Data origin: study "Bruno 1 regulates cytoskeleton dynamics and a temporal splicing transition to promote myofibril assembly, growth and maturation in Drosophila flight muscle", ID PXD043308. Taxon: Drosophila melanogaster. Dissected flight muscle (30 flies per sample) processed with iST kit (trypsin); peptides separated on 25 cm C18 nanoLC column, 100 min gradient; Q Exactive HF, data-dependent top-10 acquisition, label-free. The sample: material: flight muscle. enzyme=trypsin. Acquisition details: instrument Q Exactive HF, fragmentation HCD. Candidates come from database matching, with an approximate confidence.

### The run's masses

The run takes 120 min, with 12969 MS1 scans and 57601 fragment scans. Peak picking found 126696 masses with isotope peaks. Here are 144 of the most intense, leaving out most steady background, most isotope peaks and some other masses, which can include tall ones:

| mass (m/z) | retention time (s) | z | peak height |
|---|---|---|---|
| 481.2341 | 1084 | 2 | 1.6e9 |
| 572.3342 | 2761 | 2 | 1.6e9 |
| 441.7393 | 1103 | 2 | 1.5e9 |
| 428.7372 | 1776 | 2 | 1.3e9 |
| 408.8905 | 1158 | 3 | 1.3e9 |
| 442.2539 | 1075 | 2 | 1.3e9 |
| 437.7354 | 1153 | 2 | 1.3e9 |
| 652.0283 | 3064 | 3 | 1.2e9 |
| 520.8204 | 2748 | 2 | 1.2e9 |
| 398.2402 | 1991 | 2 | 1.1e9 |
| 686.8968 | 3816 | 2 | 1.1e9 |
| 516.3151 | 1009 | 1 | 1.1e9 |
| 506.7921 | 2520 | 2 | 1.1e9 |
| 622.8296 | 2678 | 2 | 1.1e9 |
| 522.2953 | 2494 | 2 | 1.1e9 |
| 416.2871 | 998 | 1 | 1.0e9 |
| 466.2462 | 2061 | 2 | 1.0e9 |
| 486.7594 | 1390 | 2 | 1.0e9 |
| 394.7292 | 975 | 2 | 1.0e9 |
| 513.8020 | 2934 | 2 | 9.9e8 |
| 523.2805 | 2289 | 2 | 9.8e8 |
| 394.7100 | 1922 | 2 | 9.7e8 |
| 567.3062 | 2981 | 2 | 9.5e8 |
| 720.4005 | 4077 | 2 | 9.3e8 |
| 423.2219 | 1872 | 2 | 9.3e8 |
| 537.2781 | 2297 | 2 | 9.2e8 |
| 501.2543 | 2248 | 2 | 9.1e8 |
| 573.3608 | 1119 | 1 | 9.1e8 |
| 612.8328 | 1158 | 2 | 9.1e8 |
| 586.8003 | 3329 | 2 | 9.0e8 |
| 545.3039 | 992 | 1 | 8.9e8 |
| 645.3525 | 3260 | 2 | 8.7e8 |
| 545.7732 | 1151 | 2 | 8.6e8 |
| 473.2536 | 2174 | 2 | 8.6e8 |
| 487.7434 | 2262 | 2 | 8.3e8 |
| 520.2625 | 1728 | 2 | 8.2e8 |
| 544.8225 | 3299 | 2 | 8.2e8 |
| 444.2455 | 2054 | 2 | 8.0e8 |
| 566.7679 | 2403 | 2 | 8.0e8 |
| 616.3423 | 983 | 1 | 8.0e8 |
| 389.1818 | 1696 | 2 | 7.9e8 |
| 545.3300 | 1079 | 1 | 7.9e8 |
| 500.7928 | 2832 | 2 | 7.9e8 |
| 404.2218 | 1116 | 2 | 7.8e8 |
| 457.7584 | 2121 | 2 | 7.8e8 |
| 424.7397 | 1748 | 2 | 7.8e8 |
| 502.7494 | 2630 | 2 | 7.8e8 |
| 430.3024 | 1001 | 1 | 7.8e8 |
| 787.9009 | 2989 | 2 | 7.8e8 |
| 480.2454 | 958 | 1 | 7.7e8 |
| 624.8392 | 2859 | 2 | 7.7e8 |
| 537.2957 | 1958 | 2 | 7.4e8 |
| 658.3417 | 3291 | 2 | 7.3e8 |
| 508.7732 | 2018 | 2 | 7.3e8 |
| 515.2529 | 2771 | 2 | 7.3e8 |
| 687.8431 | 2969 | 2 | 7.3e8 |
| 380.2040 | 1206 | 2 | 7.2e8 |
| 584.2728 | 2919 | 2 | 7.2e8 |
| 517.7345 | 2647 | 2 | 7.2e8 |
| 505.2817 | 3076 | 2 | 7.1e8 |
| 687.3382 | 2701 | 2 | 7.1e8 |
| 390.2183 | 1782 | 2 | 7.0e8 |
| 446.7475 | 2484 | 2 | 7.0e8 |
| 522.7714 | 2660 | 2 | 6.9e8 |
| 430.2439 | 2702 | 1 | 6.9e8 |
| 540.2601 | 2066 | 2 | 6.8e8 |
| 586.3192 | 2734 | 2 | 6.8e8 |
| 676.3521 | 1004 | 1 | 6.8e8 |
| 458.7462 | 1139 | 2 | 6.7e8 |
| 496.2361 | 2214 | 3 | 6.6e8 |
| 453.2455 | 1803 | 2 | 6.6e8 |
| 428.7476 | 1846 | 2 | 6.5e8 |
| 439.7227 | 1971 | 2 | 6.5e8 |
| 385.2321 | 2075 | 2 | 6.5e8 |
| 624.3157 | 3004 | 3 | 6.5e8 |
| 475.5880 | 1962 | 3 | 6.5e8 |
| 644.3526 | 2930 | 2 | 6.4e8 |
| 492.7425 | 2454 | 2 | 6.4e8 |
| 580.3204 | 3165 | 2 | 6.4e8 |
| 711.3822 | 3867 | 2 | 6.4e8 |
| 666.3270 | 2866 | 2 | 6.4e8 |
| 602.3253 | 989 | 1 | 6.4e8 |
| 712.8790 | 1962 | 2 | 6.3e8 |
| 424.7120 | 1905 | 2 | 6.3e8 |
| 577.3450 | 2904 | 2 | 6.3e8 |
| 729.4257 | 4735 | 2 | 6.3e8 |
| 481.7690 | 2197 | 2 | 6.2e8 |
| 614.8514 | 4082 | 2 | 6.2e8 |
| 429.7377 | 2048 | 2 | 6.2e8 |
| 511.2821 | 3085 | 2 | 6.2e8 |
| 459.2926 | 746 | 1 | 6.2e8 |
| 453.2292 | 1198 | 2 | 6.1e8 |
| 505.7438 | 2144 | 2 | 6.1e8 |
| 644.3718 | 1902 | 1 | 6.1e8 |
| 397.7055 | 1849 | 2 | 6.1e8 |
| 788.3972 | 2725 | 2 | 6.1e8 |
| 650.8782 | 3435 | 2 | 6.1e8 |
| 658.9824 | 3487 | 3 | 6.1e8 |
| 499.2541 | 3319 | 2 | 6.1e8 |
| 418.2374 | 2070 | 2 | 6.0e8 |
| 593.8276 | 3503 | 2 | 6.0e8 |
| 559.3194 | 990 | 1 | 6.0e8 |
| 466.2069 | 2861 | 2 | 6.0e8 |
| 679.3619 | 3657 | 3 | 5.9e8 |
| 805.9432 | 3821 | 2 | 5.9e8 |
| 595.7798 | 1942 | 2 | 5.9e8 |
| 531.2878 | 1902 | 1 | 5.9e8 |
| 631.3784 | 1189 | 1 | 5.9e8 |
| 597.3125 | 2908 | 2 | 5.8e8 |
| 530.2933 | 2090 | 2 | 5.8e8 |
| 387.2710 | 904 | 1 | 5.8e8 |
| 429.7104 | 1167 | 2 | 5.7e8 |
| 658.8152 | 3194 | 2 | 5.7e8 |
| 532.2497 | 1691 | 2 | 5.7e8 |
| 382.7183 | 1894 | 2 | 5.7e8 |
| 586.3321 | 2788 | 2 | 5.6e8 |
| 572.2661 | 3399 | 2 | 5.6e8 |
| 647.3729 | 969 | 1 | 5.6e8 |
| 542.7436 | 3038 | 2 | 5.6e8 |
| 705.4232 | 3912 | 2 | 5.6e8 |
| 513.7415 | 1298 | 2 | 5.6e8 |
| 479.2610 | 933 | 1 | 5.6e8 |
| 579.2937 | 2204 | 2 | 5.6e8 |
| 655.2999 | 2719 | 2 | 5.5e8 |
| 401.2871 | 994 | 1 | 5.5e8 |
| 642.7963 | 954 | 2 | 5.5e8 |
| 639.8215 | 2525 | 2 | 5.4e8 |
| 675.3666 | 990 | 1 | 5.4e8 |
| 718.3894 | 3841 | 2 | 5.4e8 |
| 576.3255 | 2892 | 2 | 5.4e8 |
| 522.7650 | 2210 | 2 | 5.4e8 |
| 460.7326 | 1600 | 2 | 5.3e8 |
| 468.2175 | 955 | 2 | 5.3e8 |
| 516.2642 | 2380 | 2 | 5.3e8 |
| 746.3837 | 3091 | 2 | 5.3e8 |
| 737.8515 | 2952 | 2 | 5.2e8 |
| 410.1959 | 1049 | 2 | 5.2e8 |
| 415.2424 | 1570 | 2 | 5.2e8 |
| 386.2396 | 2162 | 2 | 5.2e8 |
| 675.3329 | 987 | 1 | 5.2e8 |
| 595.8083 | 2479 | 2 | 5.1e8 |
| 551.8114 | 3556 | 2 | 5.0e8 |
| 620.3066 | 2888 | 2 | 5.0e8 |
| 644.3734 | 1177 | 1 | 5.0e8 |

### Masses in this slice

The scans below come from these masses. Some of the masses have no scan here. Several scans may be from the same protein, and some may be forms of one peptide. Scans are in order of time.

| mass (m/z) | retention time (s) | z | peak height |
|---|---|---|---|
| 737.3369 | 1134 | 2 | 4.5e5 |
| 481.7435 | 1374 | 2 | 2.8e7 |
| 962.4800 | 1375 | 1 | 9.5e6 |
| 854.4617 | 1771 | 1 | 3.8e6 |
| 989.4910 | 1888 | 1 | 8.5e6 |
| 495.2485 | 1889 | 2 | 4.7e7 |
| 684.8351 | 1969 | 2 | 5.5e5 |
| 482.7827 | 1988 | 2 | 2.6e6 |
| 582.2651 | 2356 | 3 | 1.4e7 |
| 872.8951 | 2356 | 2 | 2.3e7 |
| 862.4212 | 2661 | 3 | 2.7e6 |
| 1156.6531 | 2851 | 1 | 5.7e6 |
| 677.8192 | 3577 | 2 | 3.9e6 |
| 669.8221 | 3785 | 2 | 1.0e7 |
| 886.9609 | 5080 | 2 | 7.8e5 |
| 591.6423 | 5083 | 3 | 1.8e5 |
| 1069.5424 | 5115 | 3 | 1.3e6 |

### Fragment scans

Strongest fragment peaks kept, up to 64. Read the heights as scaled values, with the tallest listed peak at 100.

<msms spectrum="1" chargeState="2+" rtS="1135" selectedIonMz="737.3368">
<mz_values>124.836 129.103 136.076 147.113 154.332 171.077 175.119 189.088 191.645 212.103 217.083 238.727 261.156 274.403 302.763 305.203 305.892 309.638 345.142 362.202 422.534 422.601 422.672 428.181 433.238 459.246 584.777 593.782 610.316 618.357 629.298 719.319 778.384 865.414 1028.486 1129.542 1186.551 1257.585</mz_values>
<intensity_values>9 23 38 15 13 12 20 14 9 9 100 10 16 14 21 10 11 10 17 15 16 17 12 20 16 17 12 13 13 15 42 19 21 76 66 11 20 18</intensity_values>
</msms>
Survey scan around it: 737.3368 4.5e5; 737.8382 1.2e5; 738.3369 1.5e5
Potential peptides:
- TDAGTYSC(cam)K(cam)ATNK (fairly confident, 90%)
Peak labels: 129.103 is y1-H2O, 136.076 is Y immonium, 147.113 is y1, 189.088 is a2, 217.083 is b2, 261.156 is y2, 345.142 is b4, 362.202 is y3, 428.181 is b5-H2O, 433.238 is y4, 584.777 is y10-H2O++, 593.782 is y10++, 618.357 is y5, 629.298 is y11++, 778.384 is y6, 865.414 is y7, 1028.486 is y8, 1129.542 is y9, 1186.551 is y10, 1257.585 is y11

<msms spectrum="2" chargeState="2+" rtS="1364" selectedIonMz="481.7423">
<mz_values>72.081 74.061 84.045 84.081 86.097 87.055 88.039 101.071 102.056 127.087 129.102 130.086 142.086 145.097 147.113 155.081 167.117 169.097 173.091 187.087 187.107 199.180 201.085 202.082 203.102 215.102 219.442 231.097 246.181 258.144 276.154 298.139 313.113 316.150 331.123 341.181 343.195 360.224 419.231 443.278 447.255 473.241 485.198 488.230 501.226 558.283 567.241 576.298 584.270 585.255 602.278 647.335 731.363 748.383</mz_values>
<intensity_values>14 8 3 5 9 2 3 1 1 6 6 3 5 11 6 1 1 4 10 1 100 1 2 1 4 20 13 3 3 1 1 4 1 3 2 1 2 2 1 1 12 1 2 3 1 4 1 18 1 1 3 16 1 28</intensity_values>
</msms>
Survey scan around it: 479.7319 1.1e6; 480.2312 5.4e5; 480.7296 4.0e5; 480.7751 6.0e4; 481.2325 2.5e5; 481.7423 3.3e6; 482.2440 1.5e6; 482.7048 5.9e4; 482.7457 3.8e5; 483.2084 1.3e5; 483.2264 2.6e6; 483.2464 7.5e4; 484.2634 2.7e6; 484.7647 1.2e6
Potential peptides:
- DVTAESNVK (confident, 99%)
Peak labels: 72.081 is V immonium, 74.061 is T immonium, 84.045 is E-H2O immonium, 84.081 is K-NH3 immonium, 87.055 is N immonium, 88.039 is a1, 102.056 is E immonium, 129.102 is y1-H2O, 130.086 is y1-NH3, 145.097 is int TA-CO, 147.113 is y1, 155.081 is int TA-H2O, 173.091 is int TA, 187.107 is a2, 201.085 is int AE, 202.082 is int SN, 215.102 is b2, 246.181 is y2, 298.139 is b3-H2O, 313.113 is int ESN-H2O, 316.150 is b3, 331.123 is int ESN, 343.195 is y3-NH3, 360.224 is y3, 447.255 is y4, 558.283 is y5-H2O, 576.298 is y5, 585.255 is b6-H2O, 647.335 is y6, 731.363 is y7-NH3, 748.383 is y7

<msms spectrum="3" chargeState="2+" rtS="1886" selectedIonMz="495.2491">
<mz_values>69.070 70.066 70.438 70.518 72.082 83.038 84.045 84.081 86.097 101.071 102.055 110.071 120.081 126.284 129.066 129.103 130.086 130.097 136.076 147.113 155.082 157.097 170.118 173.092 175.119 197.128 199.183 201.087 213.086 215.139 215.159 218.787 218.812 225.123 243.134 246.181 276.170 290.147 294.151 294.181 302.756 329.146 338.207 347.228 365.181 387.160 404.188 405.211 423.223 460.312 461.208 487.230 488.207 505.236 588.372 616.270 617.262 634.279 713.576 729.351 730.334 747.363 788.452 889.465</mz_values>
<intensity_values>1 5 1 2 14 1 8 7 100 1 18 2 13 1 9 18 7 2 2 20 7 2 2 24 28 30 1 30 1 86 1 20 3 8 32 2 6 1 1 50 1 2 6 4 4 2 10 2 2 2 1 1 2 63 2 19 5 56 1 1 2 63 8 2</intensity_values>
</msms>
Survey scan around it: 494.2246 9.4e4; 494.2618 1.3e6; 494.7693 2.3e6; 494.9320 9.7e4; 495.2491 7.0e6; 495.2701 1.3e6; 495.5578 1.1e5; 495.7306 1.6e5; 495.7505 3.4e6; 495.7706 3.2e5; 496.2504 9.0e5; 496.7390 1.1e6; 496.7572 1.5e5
Potential peptides:
- EILETNDR (confident, 99%)
Peak labels: 84.045 is E-H2O immonium, 86.097 is L/I immonium, 102.055 is a1, 175.119 is y1, 215.139 is a2, 225.123 is b2-H2O, 243.134 is b2, 290.147 is y2, 338.207 is b3-H2O, 365.181 is y6-H2O++, 387.160 is y3-NH3, 404.188 is y3, 487.230 is y4-H2O, 488.207 is y4-NH3, 505.236 is y4, 616.270 is y5-H2O, 634.279 is y5, 729.351 is y6-H2O, 730.334 is y6-NH3, 747.363 is y6
Further peaks fit a co-eluting peptide: AEAEQITVK/2 at m/z 494.77, with 147.113 is y1, 201.087 is b2, 246.181 is y2, 347.228 is y3, 460.312 is y4, 588.372 is y5, 788.452 is y7

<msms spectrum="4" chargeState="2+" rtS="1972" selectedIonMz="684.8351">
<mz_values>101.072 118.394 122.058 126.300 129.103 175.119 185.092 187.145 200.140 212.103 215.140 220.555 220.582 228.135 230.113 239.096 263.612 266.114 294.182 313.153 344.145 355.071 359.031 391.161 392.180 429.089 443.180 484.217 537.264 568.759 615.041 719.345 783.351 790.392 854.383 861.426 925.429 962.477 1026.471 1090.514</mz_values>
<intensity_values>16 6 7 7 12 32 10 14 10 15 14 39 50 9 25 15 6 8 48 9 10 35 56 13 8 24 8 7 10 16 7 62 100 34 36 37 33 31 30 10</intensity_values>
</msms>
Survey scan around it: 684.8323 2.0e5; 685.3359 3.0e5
Potential peptides:
- ITQTAAPM(ox)NSYR (confident, 99%)
Peak labels: 101.072 is Q immonium, 175.119 is y1, 187.145 is a2, 215.140 is b2, 392.180 is y6++, 568.759 is y10-H2O++, 783.351 is y6, 790.392 is y7-CH4SO, 854.383 is y7, 861.426 is y8-CH4SO, 925.429 is y8, 962.477 is y9-CH4SO, 1026.471 is y9

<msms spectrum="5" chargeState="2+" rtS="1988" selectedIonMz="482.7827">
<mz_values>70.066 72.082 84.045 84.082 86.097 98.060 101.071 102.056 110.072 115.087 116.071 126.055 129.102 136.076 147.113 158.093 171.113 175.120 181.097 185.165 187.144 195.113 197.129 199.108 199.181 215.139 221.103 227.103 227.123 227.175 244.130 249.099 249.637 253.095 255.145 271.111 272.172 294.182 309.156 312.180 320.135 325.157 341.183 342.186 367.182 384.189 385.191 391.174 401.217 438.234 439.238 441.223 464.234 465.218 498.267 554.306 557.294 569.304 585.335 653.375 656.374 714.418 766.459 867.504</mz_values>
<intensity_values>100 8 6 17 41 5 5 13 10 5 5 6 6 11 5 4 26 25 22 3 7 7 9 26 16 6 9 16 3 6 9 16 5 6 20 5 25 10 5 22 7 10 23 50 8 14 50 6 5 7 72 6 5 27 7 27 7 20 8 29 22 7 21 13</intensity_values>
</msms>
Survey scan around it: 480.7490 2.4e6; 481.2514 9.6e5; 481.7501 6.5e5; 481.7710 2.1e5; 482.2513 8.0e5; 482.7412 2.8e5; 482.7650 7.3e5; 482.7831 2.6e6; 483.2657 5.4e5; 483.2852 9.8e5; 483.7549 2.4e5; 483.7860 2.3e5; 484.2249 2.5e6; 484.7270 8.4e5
Potential peptides:
- PTLVIEHR (confident, 99%)
Peak labels: 70.066 is P immonium, 72.082 is V immonium, 84.045 is E-H2O immonium, 86.097 is L/I immonium, 102.056 is E immonium, 110.072 is H immonium, 158.093 is y1-NH3, 171.113 is a2, 175.120 is y1, 181.097 is b2-H2O, 199.108 is b2, 294.182 is b3-H2O, 312.180 is y2, 441.223 is y3, 554.306 is y4, 766.459 is y6, 867.504 is y7

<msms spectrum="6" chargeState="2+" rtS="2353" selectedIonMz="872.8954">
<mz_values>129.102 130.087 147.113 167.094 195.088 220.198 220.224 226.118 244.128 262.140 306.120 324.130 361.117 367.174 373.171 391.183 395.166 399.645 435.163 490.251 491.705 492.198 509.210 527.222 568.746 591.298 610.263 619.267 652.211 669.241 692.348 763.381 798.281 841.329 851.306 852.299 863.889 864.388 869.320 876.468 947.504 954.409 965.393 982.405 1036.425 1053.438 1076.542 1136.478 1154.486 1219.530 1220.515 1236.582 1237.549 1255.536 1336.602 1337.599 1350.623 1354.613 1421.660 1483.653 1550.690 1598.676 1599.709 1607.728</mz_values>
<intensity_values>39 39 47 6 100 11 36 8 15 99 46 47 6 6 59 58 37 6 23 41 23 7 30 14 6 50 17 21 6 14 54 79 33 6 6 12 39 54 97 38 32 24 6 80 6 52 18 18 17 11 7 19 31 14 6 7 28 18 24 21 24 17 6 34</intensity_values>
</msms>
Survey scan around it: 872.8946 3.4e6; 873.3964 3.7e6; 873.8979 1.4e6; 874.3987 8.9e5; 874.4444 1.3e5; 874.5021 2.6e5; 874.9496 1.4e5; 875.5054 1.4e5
Potential peptides:
- HGEANC(cam)EAIATTVEDK (confident, 99%)
Peak labels: 129.102 is y1-H2O, 130.087 is y1-NH3, 147.113 is y1, 167.094 is a2, 195.088 is b2, 244.128 is y2-H2O, 262.140 is y2, 306.120 is b3-H2O, 324.130 is b3, 361.117 is int C(cam)EA, 367.174 is a4, 373.171 is y3-H2O, 391.183 is y3, 395.166 is b4, 435.163 is b8++, 490.251 is y4, 491.705 is b9++, 509.210 is b5, 527.222 is b10++, 568.746 is b11-H2O++, 591.298 is y5, 619.267 is b12-H2O++, 652.211 is b6-NH3, 669.241 is b6, 692.348 is y6, 763.381 is y7, 798.281 is b7, 841.329 is a8, 851.306 is b8-H2O, 852.299 is b8-NH3, 863.889 is precursor-H2O++, 864.388 is precursor-NH3++, 869.320 is b8, 876.468 is y8, 947.504 is y9, 954.409 is a9, 982.405 is b9, 1036.425 is b10-NH3, 1053.438 is b10, 1076.542 is y10, 1136.478 is b11-H2O, 1154.486 is b11, 1236.582 is y11, 1255.536 is b12, 1336.602 is b13-H2O, 1337.599 is b13-H2O isotope, 1350.623 is y12, 1354.613 is b13, 1421.660 is y13, 1483.653 is b14, 1550.690 is y14, 1598.676 is b15, 1607.728 is y15

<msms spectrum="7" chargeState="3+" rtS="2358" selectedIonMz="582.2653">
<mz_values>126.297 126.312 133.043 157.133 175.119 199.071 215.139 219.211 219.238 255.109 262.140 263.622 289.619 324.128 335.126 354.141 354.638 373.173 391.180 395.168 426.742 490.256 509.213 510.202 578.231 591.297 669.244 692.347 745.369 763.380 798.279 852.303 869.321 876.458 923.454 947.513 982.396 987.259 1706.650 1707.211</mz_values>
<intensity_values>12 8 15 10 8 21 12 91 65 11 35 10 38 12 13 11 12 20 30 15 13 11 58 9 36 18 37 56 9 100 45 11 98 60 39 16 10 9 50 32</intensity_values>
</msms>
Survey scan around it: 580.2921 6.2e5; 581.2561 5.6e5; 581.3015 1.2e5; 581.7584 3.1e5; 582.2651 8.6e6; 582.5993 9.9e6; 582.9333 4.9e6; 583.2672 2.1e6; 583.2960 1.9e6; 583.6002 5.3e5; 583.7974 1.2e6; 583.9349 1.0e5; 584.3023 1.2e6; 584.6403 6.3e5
The same neutral mass as scan 6, at another charge and at about the same time. The peaks in common include scan 6's y2, y3, y4, y5, y6, y7, y8 and y9.
Potential peptides:
- HGEANC(cam)EAIATTVEDK (confident, 99%)
Peak labels: 133.043 is C(cam) immonium, 255.109 is b5++, 262.140 is y2, 324.128 is b3, 335.126 is b6++, 373.173 is y3-H2O, 391.180 is y3, 395.168 is b4, 490.256 is y4, 509.213 is b5, 591.297 is y5, 669.244 is b6, 692.347 is y6, 745.369 is y7-H2O, 763.380 is y7, 798.279 is b7, 852.303 is b8-NH3, 869.321 is b8, 876.458 is y8, 947.513 is y9, 982.396 is b9

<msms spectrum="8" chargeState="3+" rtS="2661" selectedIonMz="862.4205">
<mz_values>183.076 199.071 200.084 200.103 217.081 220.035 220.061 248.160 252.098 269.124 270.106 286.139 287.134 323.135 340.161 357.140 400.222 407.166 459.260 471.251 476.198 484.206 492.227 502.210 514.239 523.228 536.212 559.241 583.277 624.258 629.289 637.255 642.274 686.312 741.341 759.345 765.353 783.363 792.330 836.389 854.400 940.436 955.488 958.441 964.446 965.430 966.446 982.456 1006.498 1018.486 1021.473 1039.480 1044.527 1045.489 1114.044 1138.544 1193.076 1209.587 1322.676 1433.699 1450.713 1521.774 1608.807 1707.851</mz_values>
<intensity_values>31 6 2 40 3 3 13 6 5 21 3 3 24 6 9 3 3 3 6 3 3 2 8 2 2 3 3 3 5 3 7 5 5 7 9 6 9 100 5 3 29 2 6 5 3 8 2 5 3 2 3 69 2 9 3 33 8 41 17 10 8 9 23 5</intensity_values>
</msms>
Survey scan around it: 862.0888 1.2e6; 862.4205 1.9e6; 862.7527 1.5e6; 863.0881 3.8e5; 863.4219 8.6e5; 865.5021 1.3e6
Potential peptides:
- AQSASETTTVSAQLAVGQAPGHDETK at M+1 (confident, 99%)
Peak labels: 183.076 is b2-NH3, 199.071 is int SE-H2O, 200.103 is b2, 217.081 is int SE, 248.160 is y2, 269.124 is b3-H2O, 270.106 is b3-NH3, 287.134 is b3, 340.161 is b4-H2O, 407.166 is int PGHD, 492.227 is y4, 536.212 is int PGHDE, 629.289 is y5, 637.255 is int PGHDET, 686.312 is y6, 765.353 is y7-H2O, 783.363 is y7, 836.389 is y8-H2O, 854.400 is y8, 955.488 is y19++, 958.441 is b10-H2O, 964.446 is y9-H2O, 965.430 is y9-NH3, 982.456 is y9, 1021.473 is y10-H2O, 1039.480 is y10, 1045.489 is b11-H2O, 1114.044 is y22++, 1138.544 is y11, 1193.076 is y24++, 1209.587 is y12, 1322.676 is y13, 1433.699 is y14-NH3, 1450.713 is y14, 1521.774 is y15, 1608.807 is y16, 1707.851 is y17

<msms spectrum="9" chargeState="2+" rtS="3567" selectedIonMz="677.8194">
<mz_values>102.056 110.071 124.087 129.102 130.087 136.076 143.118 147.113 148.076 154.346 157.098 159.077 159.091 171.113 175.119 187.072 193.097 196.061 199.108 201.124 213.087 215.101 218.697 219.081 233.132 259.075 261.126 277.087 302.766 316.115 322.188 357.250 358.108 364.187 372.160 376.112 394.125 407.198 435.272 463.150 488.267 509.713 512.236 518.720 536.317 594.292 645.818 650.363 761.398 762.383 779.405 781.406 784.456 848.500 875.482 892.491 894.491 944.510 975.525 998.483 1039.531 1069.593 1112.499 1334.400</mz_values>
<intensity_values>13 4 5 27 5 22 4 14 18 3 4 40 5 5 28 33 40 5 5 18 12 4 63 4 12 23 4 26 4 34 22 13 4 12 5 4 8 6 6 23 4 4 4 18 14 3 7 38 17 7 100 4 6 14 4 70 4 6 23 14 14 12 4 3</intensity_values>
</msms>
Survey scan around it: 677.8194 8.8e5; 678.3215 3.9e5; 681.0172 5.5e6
Potential peptides:
- DAEM(ox)IENTLFR (confident, 99%)
Peak labels: 102.056 is E immonium, 159.077 is a2, 175.119 is y1, 187.072 is b2, 233.132 is int M(ox)I-CO, 259.075 is int EM(ox)-H2O, 261.126 is int M(ox)I, 277.087 is int EM(ox), 316.115 is b3, 322.188 is y2, 435.272 is y3, 463.150 is b4, 512.236 is b5-CH4SO, 536.317 is y4, 645.818 is precursor-CH4SO++, 650.363 is y5, 761.398 is y6-H2O, 762.383 is y6-NH3, 779.405 is y6, 892.491 is y7, 975.525 is y8-CH4SO, 1039.531 is y8

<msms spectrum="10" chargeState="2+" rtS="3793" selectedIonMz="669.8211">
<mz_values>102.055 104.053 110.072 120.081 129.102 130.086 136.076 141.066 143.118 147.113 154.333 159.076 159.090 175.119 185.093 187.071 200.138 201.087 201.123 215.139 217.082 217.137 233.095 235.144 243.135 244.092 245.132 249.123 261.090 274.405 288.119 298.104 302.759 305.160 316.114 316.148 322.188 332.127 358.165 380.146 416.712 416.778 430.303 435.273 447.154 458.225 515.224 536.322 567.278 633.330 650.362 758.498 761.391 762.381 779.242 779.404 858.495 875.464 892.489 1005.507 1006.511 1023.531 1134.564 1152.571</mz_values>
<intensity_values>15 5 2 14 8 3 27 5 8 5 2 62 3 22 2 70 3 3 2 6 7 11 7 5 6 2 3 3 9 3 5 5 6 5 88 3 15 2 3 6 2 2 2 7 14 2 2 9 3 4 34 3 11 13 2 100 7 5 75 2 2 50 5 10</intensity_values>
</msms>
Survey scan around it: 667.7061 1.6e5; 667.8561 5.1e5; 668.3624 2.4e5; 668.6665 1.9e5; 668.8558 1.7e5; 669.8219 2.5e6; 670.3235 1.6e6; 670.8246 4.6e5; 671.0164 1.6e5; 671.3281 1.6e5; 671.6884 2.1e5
Compared with scan 9, the neutral mass is about 16.00 Da lighter. Shared peaks include scan 9's b3, y1, y2, y3, y4, y5, y6 and y7. Shifted by that mass: scan 9's b4 to 447.154, y8 to 1023.531.
Potential peptides:
- DAEMIENTLFR (confident, 99%)
Peak labels: 102.055 is E immonium, 104.053 is M immonium, 120.081 is F immonium, 159.076 is a2, 175.119 is y1, 187.071 is b2, 201.087 is int AE, 215.139 is int TL, 217.137 is int MI-CO, 233.095 is int EM-CO, 243.135 is int IE, 244.092 is int EN, 245.132 is int MI, 261.090 is int EM, 288.119 is a3, 298.104 is b3-H2O, 305.160 is y2-NH3, 316.114 is b3, 322.188 is y2, 332.127 is int AEM, 435.273 is y3, 447.154 is b4, 458.225 is int IENT, 536.322 is y4, 633.330 is y5-NH3, 650.362 is y5, 761.391 is y6-H2O, 762.381 is y6-NH3, 779.404 is y6, 875.464 is y7-NH3, 892.489 is y7, 1006.511 is y8-NH3, 1023.531 is y8, 1134.564 is y9-H2O, 1152.571 is y9

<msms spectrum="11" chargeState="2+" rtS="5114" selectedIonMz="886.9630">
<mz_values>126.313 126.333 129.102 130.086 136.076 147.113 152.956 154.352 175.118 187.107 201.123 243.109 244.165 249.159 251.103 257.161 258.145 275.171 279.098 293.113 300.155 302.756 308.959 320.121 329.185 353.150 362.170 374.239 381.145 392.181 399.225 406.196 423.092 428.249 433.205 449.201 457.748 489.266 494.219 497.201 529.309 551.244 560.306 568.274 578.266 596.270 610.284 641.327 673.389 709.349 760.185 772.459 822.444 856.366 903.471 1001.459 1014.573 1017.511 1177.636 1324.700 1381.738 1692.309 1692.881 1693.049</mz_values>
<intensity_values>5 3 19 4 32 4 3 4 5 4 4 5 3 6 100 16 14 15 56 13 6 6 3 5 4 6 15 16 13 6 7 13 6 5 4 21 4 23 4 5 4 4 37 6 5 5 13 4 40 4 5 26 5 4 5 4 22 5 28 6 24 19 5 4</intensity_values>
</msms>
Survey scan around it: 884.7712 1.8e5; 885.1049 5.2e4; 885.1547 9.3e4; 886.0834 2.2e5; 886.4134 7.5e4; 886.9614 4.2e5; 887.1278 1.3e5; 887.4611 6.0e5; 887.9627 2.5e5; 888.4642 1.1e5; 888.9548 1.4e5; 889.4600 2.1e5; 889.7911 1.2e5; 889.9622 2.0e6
Potential peptides:
- DYLGFYELVIADVQK (confident, 99%)
Peak labels: 129.102 is y1-H2O, 130.086 is y1-NH3, 136.076 is Y immonium, 147.113 is y1, 251.103 is a2, 257.161 is y2-H2O, 258.145 is y2-NH3, 275.171 is y2, 279.098 is b2, 293.113 is int YE, 300.155 is int IAD, 374.239 is y3, 392.181 is b3, 399.225 is int VIAD, 406.196 is int YEL, 449.201 is b4, 489.266 is y4, 497.201 is int GFYE, 560.306 is y5, 568.274 is a5, 578.266 is b5-H2O, 596.270 is b5, 673.389 is y6, 772.459 is y7, 1001.459 is b8, 1014.573 is y9, 1177.636 is y10, 1324.700 is y11, 1381.738 is y12

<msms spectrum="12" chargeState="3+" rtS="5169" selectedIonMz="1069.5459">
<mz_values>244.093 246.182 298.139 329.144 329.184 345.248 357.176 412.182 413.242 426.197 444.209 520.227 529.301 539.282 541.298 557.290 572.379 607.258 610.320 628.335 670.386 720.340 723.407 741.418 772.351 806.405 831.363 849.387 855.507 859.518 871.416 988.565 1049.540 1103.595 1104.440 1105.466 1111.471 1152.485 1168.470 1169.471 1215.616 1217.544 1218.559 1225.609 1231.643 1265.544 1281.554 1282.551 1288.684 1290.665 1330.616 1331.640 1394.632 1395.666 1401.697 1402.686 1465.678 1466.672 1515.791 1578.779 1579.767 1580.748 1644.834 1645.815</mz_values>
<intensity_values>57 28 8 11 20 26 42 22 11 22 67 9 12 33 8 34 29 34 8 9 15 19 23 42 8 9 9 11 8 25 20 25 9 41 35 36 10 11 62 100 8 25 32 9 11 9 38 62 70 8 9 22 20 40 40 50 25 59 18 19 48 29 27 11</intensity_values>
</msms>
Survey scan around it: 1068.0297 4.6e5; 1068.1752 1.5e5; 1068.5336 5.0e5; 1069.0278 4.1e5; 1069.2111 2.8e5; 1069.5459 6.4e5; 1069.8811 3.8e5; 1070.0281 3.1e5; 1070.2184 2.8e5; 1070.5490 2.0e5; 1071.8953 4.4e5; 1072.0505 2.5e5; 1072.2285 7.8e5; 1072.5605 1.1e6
Potential peptides:
- NVDTVDAGVYTIEAINELGQDESSINLVVK at M+1 (fairly confident, 90%)
Peak labels: 244.093 is int DAG, 246.182 is y2, 329.144 is b3, 345.248 is y3, 357.176 is int INE, 412.182 is b4-H2O, 572.379 is y5, 772.351 is b8, 859.518 is y8, 871.416 is b9, 988.565 is y9, 1103.595 is y10, 1231.643 is y11, 1288.684 is y12, 1644.834 is y15

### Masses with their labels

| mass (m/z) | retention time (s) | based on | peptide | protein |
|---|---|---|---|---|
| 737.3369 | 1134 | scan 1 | TDAGTYSC(cam)K(cam)ATNK | Obsc |
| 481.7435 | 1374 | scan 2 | DVTAESNVK | Obsc |
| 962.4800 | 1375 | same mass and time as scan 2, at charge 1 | DVTAESNVK | Obsc |
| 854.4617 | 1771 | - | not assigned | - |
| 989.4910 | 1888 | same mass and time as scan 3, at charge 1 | EILETNDR | Obsc |
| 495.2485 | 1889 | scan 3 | EILETNDR | Obsc |
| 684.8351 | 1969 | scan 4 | ITQTAAPM(ox)NSYR | Obsc |
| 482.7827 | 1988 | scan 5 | PTLVIEHR | Obsc |
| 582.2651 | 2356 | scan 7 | HGEANC(cam)EAIATTVEDK | Obsc |
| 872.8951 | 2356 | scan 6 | HGEANC(cam)EAIATTVEDK | Obsc |
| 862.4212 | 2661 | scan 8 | AQSASETTTVSAQLAVGQAPGHDETK at M+1 | Obsc |
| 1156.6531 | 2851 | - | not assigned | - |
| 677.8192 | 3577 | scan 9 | DAEM(ox)IENTLFR | Obsc |
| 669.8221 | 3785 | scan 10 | DAEMIENTLFR | Obsc |
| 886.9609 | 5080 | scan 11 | DYLGFYELVIADVQK | Obsc |
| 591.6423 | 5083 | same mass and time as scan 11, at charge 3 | DYLGFYELVIADVQK | Obsc |
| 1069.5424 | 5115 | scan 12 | NVDTVDAGVYTIEAINELGQDESSINLVVK at M+1 | Obsc |

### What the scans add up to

- Scans 1, 2, 3, 4, 5, 6, 7, 8, 9, 10, 11 and 12: 10 peptides of Protein Obscurin (Obsc, A8DYP0). These scans cover residues 1064-1075, 1093-1118, 1131-1141, 1162-1169, 1177-1220, 1313-1320, 1375-1404 and 1445-1453 of its 4218 residues.